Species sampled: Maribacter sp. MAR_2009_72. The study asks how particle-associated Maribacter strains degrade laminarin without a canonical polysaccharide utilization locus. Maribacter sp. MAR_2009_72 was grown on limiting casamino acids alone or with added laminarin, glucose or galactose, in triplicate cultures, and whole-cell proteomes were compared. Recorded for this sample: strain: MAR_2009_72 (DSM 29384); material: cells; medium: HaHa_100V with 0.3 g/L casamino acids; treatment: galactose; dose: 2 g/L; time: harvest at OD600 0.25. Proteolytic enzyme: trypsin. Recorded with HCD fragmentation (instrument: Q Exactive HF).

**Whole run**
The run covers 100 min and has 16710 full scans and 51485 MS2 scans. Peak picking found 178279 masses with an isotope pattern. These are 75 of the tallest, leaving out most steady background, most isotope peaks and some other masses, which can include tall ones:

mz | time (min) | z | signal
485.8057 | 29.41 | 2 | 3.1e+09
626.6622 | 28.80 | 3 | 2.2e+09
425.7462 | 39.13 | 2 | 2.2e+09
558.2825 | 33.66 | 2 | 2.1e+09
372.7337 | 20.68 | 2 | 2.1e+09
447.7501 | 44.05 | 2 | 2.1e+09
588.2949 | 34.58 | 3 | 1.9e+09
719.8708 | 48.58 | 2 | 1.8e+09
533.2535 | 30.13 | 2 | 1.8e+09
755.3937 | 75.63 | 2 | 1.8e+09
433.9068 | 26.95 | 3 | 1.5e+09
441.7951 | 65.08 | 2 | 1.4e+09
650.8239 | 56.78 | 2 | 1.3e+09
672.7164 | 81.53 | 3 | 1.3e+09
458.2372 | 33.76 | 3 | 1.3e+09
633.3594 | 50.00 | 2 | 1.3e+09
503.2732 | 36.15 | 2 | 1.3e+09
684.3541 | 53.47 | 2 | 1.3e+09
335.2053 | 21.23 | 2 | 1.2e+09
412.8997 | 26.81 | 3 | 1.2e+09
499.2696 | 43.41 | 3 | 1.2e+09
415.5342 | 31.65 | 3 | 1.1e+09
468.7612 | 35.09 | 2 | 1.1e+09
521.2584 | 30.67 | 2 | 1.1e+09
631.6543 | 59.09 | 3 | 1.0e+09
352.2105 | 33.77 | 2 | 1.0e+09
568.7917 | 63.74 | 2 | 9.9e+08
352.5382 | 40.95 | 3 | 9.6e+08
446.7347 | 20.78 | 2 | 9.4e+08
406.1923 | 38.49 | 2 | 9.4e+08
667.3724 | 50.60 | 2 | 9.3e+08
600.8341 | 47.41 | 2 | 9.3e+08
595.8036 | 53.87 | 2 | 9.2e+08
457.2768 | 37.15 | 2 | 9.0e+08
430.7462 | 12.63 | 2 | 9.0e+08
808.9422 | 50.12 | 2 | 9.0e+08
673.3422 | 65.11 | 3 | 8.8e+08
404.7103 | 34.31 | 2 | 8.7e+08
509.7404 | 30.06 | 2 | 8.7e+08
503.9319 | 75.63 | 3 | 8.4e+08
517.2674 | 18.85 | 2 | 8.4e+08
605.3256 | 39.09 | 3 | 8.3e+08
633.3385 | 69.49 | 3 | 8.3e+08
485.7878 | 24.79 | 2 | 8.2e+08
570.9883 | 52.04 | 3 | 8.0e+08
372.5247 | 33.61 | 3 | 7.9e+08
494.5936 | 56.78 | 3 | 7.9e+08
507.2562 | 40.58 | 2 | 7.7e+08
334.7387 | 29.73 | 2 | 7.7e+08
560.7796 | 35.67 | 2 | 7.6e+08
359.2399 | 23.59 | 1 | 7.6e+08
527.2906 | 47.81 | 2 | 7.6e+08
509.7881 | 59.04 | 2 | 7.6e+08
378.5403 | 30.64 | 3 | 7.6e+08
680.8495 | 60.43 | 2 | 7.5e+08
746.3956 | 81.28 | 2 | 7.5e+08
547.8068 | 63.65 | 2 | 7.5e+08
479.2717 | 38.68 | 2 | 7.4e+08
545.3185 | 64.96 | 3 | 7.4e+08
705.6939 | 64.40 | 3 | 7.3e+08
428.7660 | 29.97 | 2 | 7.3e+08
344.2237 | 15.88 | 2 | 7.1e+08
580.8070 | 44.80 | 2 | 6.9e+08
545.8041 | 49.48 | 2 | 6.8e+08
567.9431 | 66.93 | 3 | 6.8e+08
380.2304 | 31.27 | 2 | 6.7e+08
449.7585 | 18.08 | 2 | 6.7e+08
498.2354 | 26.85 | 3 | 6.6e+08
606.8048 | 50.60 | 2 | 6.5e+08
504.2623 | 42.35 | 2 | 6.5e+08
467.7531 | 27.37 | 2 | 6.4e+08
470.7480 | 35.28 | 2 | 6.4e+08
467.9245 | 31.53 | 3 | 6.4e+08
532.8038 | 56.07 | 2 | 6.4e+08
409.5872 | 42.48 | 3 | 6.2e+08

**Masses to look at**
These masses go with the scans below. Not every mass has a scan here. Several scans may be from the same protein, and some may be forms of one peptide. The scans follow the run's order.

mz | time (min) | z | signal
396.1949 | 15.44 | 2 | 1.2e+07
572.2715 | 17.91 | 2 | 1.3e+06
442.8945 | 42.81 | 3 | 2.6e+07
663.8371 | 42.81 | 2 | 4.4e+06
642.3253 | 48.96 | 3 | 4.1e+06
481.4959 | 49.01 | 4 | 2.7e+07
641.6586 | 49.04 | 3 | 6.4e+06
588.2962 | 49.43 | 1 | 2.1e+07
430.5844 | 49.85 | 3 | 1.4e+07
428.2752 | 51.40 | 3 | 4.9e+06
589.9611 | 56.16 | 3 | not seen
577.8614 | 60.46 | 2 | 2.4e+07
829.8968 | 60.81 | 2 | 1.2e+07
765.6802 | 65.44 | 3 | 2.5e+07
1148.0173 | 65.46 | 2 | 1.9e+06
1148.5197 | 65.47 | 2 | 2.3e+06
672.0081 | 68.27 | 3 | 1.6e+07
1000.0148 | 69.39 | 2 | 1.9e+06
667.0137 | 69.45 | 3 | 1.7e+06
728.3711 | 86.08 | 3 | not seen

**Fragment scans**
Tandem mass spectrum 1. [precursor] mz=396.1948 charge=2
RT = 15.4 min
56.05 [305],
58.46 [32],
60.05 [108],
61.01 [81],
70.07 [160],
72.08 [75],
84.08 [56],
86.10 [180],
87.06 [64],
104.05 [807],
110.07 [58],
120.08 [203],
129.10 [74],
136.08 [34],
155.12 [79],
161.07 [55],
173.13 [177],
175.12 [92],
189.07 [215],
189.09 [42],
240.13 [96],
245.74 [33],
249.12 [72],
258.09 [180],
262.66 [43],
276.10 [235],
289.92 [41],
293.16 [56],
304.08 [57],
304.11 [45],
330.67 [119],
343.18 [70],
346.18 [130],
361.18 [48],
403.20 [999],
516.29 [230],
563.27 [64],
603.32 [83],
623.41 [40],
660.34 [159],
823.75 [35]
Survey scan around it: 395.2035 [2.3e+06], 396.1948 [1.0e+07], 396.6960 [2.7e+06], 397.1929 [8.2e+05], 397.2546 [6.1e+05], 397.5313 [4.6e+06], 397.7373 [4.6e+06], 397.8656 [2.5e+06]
Potential peptides:
1) MGSIGGGGR [high]
From: Histidine--tRNA ligase (hisS, A0ABY0U994, Maribacter dokdonensis)
Identified fragments:
60.05 → imm. S
86.10 → imm. L/I
104.05 → imm. M
161.07 → a2
175.12 → y1
189.07 → b2
258.09 → b3-H2O
276.10 → b3
293.16 → y7-H2O++
330.67 → y8++
346.18 → y4
403.20 → y5
516.29 → y6
603.32 → y7
660.34 → y8

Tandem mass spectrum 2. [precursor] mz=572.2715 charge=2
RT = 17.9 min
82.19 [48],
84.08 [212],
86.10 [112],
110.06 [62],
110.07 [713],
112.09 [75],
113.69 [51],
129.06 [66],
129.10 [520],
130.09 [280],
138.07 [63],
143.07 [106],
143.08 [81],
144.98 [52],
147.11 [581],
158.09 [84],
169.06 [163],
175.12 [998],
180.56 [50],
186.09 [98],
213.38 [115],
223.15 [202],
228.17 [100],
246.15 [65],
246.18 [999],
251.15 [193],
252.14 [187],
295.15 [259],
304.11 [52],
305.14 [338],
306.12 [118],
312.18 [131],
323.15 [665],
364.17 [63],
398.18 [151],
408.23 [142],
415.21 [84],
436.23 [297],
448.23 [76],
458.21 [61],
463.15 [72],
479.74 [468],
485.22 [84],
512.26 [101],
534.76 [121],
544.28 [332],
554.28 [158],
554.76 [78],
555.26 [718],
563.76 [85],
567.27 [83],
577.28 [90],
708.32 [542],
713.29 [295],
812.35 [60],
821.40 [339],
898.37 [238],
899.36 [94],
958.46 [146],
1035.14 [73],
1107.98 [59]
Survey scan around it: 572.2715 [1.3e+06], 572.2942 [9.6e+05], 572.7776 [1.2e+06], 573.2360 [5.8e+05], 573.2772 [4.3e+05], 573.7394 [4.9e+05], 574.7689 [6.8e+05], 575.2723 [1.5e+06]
Potential peptides:
1) GQHIMESDVK [fairly high]
Identified fragments:
84.08 → imm. K-NH3
86.10 → imm. L/I
110.07 → imm. H
129.10 → y1-H2O
130.09 → y1-NH3
147.11 → y1
158.09 → a2
169.06 → b2-NH3
186.09 → b2
223.15 → internal-HI-CO
228.17 → y2-H2O
246.18 → y2
251.15 → internal-HI
295.15 → a3
305.14 → b3-H2O
306.12 → b3-NH3
323.15 → b3
408.23 → a4
436.23 → b4
448.23 → y4
463.15 → internal-MESD
479.74 → y8++
534.76 → y9-H2O++
563.76 → parent-NH3++
567.27 → b5
577.28 → y5
708.32 → y6
821.40 → y7
898.37 → b8
958.46 → y8

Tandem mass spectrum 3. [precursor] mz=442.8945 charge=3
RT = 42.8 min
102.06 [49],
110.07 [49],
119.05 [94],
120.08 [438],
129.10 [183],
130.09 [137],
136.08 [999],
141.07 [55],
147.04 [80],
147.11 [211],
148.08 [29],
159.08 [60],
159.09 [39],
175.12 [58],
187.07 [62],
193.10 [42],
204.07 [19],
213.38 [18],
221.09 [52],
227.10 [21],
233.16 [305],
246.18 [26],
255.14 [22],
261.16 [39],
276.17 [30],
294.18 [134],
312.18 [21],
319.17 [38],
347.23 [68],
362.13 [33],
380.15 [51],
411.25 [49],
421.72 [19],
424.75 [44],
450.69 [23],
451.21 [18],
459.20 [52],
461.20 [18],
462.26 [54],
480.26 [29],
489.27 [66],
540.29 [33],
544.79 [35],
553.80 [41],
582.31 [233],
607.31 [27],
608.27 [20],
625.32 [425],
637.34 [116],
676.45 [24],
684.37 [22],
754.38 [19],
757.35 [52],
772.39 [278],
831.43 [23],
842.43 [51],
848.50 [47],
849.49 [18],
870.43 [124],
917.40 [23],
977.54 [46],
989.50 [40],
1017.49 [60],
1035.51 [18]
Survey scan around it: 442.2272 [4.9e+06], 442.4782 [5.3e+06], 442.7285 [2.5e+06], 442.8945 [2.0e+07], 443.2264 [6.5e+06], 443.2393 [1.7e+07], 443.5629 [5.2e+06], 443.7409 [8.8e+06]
Potential peptides:
1) YGEEGDRLIFK [high]
From: Histidine--tRNA ligase (hisS, A0ABY0U994, Maribacter dokdonensis)
Identified fragments:
102.06 → imm. E
120.08 → imm. F
129.10 → y1-H2O
130.09 → y1-NH3
136.08 → imm. Y
147.11 → y1
159.08 → internal-GE-CO
187.07 → internal-GE
193.10 → a2
221.09 → b2
276.17 → y2-H2O
294.18 → y2
424.75 → y7++
480.26 → y8-H2O++
489.27 → y8++
544.79 → y9-H2O++
553.80 → y9++
582.31 → y10++
676.45 → y5
848.50 → y7
977.54 → y8
Apparently also in the isolation window: LFYDTVK (2+, m/z 443.24): y2 246.18, b2 261.16, y3 347.23, y4 462.26, y5 625.32, y6 772.39

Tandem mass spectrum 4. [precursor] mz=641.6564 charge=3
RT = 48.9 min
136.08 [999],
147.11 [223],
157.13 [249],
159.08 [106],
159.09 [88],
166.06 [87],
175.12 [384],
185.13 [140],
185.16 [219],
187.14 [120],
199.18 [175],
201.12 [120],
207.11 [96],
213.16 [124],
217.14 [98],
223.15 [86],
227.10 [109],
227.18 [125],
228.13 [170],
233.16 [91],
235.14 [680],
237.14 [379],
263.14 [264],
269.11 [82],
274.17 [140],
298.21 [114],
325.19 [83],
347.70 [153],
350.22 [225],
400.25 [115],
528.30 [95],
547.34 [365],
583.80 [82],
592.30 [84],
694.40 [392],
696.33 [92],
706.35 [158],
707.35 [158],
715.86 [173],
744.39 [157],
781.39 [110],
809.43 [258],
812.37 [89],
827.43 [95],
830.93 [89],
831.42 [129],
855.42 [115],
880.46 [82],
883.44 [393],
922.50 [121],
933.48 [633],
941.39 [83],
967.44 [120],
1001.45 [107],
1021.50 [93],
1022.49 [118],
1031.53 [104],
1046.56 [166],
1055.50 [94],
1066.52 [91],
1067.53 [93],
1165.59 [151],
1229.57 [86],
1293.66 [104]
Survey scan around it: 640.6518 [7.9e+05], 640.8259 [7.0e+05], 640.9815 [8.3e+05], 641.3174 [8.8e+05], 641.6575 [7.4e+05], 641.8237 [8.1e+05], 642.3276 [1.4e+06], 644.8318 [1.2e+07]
Potential peptides:
1) YVVMHQNELDFPFKR [high]
From: Histidine--tRNA ligase (hisS, A0ABY0U994, Maribacter dokdonensis)
Identified fragments:
136.08 → imm. Y
175.12 → y1
235.14 → a2
263.14 → b2
269.11 → internal-MH
274.17 → y4++
347.70 → y5++
547.34 → y4
694.40 → y5
707.35 → y11-NH3++
715.86 → y11++
781.39 → y12++
809.43 → y6
830.93 → y13++
880.46 → y14++
922.50 → y7
1001.45 → b8
1165.59 → y9
1229.57 → b10
1293.66 → y10

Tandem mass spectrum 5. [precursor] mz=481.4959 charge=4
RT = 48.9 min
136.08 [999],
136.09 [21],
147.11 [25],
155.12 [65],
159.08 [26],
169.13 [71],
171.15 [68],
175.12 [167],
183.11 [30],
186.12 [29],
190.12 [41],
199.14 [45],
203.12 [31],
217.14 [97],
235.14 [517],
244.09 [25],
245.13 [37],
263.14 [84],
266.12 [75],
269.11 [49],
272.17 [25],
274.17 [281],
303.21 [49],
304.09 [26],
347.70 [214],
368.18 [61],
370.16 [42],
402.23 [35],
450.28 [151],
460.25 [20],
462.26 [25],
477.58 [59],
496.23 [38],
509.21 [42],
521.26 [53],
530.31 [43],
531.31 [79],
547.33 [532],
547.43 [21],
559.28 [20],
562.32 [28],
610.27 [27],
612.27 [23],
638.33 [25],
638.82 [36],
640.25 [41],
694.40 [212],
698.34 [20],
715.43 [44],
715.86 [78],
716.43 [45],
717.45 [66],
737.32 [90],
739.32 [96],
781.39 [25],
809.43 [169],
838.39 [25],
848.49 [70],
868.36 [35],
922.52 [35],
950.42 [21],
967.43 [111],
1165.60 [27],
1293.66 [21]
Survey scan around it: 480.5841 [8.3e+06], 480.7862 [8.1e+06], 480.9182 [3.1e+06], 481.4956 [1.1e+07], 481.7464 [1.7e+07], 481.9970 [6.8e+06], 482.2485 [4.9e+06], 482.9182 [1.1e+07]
The same neutral mass as scan 4, in a different charge state and at about the same time. Recurring here: scan 4's y5, y5++, y6, y7, y9, y10, y11++ and y12++.
Potential peptides:
1) YVVMHQNELDFPFKR [high]
From: Histidine--tRNA ligase (hisS, A0ABY0U994, Maribacter dokdonensis)
Identified fragments:
136.08 → imm. Y
171.15 → internal-VV-CO
175.12 → y1
199.14 → internal-VV
235.14 → a2
244.09 → internal-NE
245.13 → b2-H2O
263.14 → b2
266.12 → internal-HQ
269.11 → internal-MH
274.17 → y4++
303.21 → y2
347.70 → y5++
368.18 → internal-VMH
450.28 → y3
477.58 → y11+++
496.23 → internal-VMHQ
509.21 → internal-HQNE
521.26 → y12+++
530.31 → y4-NH3
547.33 → y4
638.33 → y10-H2O++
638.82 → y10-NH3++
694.40 → y5
715.86 → y11++
781.39 → y12++
809.43 → y6
922.52 → y7
1165.60 → y9
1293.66 → y10

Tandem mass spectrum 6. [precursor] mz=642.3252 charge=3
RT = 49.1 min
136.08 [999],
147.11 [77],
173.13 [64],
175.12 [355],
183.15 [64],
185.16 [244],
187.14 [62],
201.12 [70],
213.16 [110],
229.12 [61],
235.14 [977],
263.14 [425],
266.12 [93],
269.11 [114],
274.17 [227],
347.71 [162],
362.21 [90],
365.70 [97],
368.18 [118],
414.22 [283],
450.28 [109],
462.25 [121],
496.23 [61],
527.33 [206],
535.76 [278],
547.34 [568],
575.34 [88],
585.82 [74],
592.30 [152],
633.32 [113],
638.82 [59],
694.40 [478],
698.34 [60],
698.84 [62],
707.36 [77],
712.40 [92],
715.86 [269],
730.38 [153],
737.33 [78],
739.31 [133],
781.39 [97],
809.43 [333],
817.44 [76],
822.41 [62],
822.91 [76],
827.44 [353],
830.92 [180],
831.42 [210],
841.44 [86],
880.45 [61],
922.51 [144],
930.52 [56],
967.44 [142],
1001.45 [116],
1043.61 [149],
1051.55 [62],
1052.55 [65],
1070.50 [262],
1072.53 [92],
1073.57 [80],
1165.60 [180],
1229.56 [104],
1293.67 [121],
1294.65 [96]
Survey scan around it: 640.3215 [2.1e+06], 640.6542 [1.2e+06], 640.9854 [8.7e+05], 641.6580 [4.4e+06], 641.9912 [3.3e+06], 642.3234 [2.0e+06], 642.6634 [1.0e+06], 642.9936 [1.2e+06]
Potential peptides:
1) YVVMHQNELDFPFKR picked at isotope +2 [high]
From: Histidine--tRNA ligase (hisS, A0ABY0U994, Maribacter dokdonensis)
Identified fragments:
136.08 → imm. Y
175.12 → y1
201.12 → internal-LD-CO
229.12 → internal-LD
235.14 → a2
263.14 → b2
266.12 → internal-HQ
269.11 → internal-MH
274.17 → y4++
347.71 → y5++
362.21 → b3
368.18 → internal-VMH
450.28 → y3
496.23 → internal-VMHQ
547.34 → y4
638.82 → y10-NH3++
694.40 → y5
707.36 → y11-NH3++
715.86 → y11++
781.39 → y12++
809.43 → y6
822.41 → y13-NH3++
822.91 → y13-NH3++ isotope
830.92 → y13++
831.42 → y13++ isotope
880.45 → y14++
922.51 → y7
1001.45 → b8
1051.55 → y8
1165.60 → y9
1229.56 → b10
1293.67 → y10

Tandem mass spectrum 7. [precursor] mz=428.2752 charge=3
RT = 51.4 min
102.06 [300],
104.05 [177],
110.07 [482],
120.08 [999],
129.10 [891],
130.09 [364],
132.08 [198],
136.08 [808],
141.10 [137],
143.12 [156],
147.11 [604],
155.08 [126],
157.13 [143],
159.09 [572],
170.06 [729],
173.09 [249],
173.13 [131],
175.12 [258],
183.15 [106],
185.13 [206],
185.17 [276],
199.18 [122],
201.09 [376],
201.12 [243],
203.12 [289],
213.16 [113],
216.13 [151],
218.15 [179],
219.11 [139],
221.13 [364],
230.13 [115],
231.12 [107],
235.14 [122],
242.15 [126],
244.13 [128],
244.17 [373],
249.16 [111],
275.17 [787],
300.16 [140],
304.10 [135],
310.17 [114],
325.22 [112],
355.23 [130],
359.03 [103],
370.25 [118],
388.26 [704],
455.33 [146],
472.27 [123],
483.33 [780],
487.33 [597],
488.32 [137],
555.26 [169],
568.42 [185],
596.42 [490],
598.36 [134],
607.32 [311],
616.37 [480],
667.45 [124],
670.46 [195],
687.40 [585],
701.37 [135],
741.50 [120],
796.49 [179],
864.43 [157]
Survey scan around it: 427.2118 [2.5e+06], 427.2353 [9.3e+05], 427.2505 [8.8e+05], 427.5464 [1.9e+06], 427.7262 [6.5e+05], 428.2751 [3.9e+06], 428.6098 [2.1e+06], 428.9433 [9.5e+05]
Potential peptides:
1) KILAGIAEVIGAK [high]
From: Histidine--tRNA ligase (hisS, A0ABY0U994, Maribacter dokdonensis)
Identified fragments:
102.06 → imm. E
129.10 → y1-H2O
130.09 → y1-NH3
147.11 → y1
201.12 → y2-NH3
218.15 → y2
242.15 → internal-LAG
244.17 → y5++
275.17 → y3
300.16 → internal-AEV
325.22 → b7-H2O++
355.23 → internal-ILAG
370.25 → y4-H2O
388.26 → y4
455.33 → a5
483.33 → b5
487.33 → y5
568.42 → a6
596.42 → b6
598.36 → y6-H2O
616.37 → y6
667.45 → b7
687.40 → y7
796.49 → b8

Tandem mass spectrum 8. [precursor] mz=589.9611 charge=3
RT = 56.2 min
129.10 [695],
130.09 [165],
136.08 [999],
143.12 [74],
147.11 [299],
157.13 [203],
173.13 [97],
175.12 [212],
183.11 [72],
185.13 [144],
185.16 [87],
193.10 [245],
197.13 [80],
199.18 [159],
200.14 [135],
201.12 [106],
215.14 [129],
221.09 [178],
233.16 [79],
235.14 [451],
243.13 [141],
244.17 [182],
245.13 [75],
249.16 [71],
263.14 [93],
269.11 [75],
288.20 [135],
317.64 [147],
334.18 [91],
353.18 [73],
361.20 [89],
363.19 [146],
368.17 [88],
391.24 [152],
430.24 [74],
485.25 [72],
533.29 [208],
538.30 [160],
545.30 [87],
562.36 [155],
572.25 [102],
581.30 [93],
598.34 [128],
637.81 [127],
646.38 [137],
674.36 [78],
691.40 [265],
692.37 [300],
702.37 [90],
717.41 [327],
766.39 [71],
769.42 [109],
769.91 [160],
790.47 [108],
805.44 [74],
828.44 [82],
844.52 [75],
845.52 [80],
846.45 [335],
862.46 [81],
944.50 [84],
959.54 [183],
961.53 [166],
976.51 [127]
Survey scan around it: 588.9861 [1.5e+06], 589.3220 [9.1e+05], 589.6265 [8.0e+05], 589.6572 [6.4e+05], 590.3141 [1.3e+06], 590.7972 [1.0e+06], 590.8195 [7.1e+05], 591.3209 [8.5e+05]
Potential peptides:
1) YVVMHQNELDFPFK picked at isotope +1 [medium]
From: Histidine--tRNA ligase (hisS, A0ABY0U994, Maribacter dokdonensis), if the peptide is right
Identified fragments:
129.10 → y1-H2O
130.09 → y1-NH3
136.08 → imm. Y
147.11 → y1
235.14 → a2
245.13 → b2-H2O
263.14 → b2
368.17 → internal-VMH
391.24 → y3
538.30 → y4
637.81 → y10++

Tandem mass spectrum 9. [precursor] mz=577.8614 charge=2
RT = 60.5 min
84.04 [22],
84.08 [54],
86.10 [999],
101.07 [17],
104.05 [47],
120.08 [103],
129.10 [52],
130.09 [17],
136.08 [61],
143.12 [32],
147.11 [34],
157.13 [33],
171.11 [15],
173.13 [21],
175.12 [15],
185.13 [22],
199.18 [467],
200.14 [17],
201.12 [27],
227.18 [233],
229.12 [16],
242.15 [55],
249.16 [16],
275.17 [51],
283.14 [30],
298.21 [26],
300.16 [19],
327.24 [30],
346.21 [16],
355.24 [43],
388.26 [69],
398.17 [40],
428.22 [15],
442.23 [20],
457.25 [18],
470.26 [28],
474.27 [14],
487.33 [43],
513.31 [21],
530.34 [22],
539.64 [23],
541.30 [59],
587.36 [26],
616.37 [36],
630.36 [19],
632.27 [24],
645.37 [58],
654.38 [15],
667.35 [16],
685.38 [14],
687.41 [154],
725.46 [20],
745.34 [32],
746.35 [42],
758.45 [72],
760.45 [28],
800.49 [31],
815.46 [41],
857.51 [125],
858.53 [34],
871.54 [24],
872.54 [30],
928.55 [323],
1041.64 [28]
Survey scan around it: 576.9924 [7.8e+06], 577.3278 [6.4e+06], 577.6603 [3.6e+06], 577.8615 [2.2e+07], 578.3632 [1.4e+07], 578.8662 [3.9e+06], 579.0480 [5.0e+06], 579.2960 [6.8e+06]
Compared with scan 7, this peptide measures about 128.10 Da lighter. Shared peaks include that scan's y1, y3, y4, y5, y6 and y7. Shifted by that mass: scan 7's b5 to 355.24 (b4 here).
Potential peptides:
1) ILAGIAEVIGAK [high]
From: Histidine--tRNA ligase (hisS, A0ABY0U994, Maribacter dokdonensis)
Identified fragments:
84.04 → imm. E-H2O
84.08 → imm. K-NH3
86.10 → imm. L/I
129.10 → y1-H2O
130.09 → y1-NH3
143.12 → internal-GI-CO
147.11 → y1
157.13 → internal-LA-CO
171.11 → internal-GI
185.13 → internal-LA
199.18 → a2
200.14 → y2-H2O
201.12 → y2-NH3
227.18 → b2
229.12 → internal-EV
242.15 → internal-LAG
275.17 → y3
298.21 → b3
300.16 → internal-AEV
327.24 → a4
355.24 → b4
388.26 → y4
487.33 → y5
616.37 → y6
687.41 → y7
800.49 → y8
857.51 → y9
928.55 → y10
1041.64 → y11

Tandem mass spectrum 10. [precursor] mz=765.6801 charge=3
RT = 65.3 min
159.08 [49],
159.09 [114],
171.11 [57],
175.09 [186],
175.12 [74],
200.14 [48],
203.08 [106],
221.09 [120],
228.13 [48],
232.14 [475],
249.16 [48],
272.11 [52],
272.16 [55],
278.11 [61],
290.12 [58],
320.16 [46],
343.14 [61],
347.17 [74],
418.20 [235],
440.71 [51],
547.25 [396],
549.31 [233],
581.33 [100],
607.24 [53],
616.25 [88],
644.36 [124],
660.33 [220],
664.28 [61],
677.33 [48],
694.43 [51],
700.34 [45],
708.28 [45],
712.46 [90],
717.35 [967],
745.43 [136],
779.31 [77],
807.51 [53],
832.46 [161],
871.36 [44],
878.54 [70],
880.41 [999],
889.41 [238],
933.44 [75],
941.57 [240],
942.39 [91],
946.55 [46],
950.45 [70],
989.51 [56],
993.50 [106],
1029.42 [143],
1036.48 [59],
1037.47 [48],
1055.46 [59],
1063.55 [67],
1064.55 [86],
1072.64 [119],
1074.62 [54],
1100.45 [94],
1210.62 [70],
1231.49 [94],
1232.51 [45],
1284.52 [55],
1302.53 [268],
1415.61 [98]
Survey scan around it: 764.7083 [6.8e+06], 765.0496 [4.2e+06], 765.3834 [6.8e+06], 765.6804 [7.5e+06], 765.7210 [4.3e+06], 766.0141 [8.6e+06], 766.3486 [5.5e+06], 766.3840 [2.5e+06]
Potential peptides:
1) AMSAYDKDFSDAIYGIEADGR [high]
Identified fragments:
159.08 → internal-SA
171.11 → internal-GI
175.09 → a2
175.12 → y1
203.08 → b2
221.09 → internal-YG
232.14 → y2
272.11 → b3-H2O
290.12 → b3
343.14 → b4-H2O
347.17 → y3
418.20 → y4
440.71 → y8++
547.25 → y5
607.24 → b11-H2O++
616.25 → b11++
660.33 → y6
700.34 → y7-NH3
717.35 → y7
880.41 → y8
993.50 → y9
1029.42 → b9
1064.55 → y10
1231.49 → b11
1284.52 → b12-H2O
1302.53 → b12
1415.61 → b13

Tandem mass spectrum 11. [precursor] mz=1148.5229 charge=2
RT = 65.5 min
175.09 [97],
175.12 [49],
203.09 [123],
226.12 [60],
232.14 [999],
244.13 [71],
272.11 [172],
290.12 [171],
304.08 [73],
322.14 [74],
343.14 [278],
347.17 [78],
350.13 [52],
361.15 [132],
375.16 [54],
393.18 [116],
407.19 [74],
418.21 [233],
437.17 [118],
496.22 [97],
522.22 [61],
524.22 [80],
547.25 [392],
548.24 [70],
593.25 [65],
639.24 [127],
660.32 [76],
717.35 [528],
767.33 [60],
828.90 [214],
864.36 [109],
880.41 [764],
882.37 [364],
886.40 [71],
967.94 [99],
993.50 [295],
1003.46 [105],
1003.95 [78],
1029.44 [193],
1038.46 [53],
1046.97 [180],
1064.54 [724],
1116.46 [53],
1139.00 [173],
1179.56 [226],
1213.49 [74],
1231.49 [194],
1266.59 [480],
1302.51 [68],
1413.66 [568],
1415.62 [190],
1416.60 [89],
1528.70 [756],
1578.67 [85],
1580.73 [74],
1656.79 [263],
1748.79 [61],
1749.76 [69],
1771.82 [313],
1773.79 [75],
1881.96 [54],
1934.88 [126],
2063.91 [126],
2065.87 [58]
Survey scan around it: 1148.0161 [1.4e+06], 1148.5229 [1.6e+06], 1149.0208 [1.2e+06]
Potential peptides:
1) AMSAYDKDFSDAIYGIEADGR picked at isotope +1 [high]
Identified fragments:
175.09 → a2
175.12 → y1
203.09 → b2
232.14 → y2
244.13 → internal-DK
272.11 → b3-H2O
290.12 → b3
322.14 → internal-SAY
343.14 → b4-H2O
347.17 → y3
350.13 → internal-AYD
361.15 → b4
407.19 → internal-YDK
418.21 → y4
437.17 → internal-SAYD
496.22 → a5
522.22 → internal-YDKD
524.22 → b5
547.25 → y5
639.24 → b6
660.32 → y6
717.35 → y7
767.33 → b7
828.90 → y15++
864.36 → b8-H2O
880.41 → y8
882.37 → b8
886.40 → y16++
967.94 → y17++
993.50 → y9
1003.46 → y18++
1029.44 → b9
1038.46 → y19-NH3++
1046.97 → y19++
1064.54 → y10
1116.46 → b10
1139.00 → parent-H2O++
1179.56 → y11
1213.49 → b11-H2O
1231.49 → b11
1266.59 → y12
1302.51 → b12
1413.66 → y13
1415.62 → b13
1528.70 → y14
1578.67 → b14
1656.79 → y15
1748.79 → b16
1771.82 → y16
1934.88 → y17
2063.91 → b19

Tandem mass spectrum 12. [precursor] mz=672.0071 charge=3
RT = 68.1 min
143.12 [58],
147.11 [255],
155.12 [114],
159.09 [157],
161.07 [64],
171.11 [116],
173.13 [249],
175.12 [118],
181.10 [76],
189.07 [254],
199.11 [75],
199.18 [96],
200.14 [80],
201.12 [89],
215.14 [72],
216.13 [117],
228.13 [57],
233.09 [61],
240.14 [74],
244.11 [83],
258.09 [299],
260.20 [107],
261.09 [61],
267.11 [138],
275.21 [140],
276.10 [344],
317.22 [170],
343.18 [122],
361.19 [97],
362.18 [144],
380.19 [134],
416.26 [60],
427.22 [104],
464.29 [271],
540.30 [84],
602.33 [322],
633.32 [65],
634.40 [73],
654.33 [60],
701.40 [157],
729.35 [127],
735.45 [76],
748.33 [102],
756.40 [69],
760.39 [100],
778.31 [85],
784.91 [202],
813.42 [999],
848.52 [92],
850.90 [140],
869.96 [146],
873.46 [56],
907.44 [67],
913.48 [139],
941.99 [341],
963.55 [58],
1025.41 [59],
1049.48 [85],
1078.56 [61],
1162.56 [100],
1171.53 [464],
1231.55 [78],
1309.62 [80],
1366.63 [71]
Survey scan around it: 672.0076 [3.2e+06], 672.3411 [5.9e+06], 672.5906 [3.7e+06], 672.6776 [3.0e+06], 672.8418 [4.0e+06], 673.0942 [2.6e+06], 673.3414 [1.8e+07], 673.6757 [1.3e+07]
Relative to scan 1, this peptide measures about 1222.62 Da heavier. Recurring here: scan 1's b2 and b3. Shifted by that mass, divided by the ion's charge: that scan's y8++ to 941.99 (y19++ here).
Potential peptides:
1) MGSIGGGGRYDDLTGIFGLK [high]
From: Histidine--tRNA ligase (hisS, A0ABY0U994, Maribacter dokdonensis)
Identified fragments:
143.12 → internal-IG-CO
147.11 → y1
161.07 → a2
171.11 → internal-IG
173.13 → internal-SI-CO
189.07 → b2
201.12 → internal-SI
215.14 → internal-LT
228.13 → internal-IGG
258.09 → b3-H2O
260.20 → y2
276.10 → b3
317.22 → y3
464.29 → y4
735.45 → y7
756.40 → y14++
784.91 → y15++
813.42 → y16++
848.52 → y8
869.96 → y17++
913.48 → y18++
941.99 → y19++
963.55 → y9

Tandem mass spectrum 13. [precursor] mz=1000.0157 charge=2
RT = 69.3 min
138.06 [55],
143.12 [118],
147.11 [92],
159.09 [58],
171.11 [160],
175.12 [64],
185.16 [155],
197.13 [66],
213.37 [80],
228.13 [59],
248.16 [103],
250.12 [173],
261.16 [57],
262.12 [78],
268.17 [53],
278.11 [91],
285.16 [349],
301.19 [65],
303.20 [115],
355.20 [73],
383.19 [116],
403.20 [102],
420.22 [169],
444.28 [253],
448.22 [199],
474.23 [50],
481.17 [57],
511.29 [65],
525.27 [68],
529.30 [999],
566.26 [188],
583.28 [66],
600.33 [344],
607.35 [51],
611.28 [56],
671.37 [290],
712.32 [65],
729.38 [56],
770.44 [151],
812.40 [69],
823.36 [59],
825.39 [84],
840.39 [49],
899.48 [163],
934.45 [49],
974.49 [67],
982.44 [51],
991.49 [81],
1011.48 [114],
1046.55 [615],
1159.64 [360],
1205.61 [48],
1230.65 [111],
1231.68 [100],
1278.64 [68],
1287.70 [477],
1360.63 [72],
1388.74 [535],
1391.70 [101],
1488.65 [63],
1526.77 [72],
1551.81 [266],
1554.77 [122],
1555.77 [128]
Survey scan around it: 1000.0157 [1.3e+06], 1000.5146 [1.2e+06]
Potential peptides:
1) GLNYYTGAIFEVAAPEGVK [high]
From: Histidine--tRNA ligase (hisS, A0ABY0U994, Maribacter dokdonensis)
Identified fragments:
143.12 → a2
147.11 → y1
171.11 → b2
228.13 → internal-LN
250.12 → internal-NY-CO
261.16 → internal-IF
278.11 → internal-NY
285.16 → b3
303.20 → y3
383.19 → internal-PEGV
420.22 → a4
448.22 → b4
511.29 → y5-H2O
529.30 → y5
600.33 → y6
611.28 → b5
671.37 → y7
770.44 → y8
823.36 → b8-NH3
840.39 → b8
899.48 → y9
991.49 → parent-NH3++
1046.55 → y10
1159.64 → y11
1287.70 → y13
1388.74 → y14
1551.81 → y15
Apparently also in the isolation window: RYDNYIWPAVLYPVTK (2+, m/z 999.53): y2 248.16, y4 444.28, y5 607.35, b6 825.39, b12 1554.77

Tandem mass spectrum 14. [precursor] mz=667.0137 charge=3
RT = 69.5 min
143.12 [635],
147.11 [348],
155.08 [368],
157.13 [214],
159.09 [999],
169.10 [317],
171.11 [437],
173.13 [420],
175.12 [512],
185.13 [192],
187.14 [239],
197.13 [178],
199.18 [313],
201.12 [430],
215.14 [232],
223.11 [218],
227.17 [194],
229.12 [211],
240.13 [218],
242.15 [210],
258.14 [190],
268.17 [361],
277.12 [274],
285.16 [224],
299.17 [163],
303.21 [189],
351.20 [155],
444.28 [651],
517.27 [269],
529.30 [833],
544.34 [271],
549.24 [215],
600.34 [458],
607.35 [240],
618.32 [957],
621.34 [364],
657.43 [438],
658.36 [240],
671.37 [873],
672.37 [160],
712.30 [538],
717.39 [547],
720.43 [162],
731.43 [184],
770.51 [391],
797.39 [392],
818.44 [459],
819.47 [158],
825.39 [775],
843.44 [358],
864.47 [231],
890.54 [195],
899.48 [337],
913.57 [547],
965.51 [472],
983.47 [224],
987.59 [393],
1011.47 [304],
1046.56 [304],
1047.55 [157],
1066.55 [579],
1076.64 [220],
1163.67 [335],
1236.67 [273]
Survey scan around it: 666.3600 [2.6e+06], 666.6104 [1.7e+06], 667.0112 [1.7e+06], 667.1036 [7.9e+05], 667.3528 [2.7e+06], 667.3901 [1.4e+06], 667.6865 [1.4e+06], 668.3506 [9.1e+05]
Same neutral mass as scan 13, in a different charge state and at about the same time. The peaks in common include that scan's b3, y1, y3, y5, y6, y7, y9 and y10.
Potential peptides:
1) GLNYYTGAIFEVAAPEGVK [high]
From: Histidine--tRNA ligase (hisS, A0ABY0U994, Maribacter dokdonensis)
Identified fragments:
143.12 → a2
147.11 → y1
171.11 → b2
240.13 → internal-AAP
242.15 → internal-GAI
285.16 → b3
303.21 → y3
529.30 → y5
600.34 → y6
671.37 → y7
899.48 → y9
1046.56 → y10

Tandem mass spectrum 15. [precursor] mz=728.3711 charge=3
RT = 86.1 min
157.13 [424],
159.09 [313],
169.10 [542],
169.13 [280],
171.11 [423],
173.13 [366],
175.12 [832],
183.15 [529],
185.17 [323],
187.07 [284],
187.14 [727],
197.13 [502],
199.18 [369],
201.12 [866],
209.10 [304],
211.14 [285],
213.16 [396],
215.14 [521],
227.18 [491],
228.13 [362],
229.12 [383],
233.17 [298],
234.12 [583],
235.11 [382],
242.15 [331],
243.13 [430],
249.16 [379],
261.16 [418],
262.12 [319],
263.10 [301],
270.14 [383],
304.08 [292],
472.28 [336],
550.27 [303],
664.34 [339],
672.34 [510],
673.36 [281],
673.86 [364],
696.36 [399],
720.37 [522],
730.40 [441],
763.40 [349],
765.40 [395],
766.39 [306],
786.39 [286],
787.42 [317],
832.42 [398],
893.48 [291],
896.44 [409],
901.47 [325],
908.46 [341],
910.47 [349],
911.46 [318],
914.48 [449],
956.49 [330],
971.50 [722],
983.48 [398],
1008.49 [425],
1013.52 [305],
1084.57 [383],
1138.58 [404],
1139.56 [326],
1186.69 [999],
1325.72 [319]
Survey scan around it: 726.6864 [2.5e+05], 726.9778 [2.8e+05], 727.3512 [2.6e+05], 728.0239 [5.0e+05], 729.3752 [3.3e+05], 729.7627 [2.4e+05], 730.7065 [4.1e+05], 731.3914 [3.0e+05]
Potential peptides: none found

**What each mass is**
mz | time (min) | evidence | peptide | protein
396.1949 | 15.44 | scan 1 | MGSIGGGGR | hisS
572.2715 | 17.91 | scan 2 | GQHIMESDVK | -
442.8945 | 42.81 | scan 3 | YGEEGDRLIFK | hisS
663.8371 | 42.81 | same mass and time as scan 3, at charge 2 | YGEEGDRLIFK | hisS
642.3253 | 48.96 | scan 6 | YVVMHQNELDFPFKR picked at isotope +2 | hisS
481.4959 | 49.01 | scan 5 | YVVMHQNELDFPFKR | hisS
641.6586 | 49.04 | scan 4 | YVVMHQNELDFPFKR | hisS
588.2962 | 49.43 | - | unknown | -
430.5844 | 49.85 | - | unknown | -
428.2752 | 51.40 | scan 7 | KILAGIAEVIGAK | hisS
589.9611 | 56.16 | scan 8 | YVVMHQNELDFPFK picked at isotope +1 (uncertain) | hisS, if the peptide is right
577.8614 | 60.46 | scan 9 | ILAGIAEVIGAK | hisS
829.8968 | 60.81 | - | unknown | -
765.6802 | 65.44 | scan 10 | AMSAYDKDFSDAIYGIEADGR | -
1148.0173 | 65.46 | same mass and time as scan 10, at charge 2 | AMSAYDKDFSDAIYGIEADGR | -
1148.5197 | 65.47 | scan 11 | AMSAYDKDFSDAIYGIEADGR picked at isotope +1 | -
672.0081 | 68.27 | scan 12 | MGSIGGGGRYDDLTGIFGLK | hisS
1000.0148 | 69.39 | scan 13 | GLNYYTGAIFEVAAPEGVK | hisS
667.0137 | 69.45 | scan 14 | GLNYYTGAIFEVAAPEGVK | hisS
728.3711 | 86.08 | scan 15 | unknown | -

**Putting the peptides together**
- Scans 1, 3, 4, 5, 6, 7, 9, 12, 13 and 14: 7 peptides of Histidine--tRNA ligase (hisS, A0ABY0U994, Maribacter dokdonensis). These scans cover residues 56-66, 110-124, 187-199 and 297-335 of its 459 residues. Scan 8 may belong here too.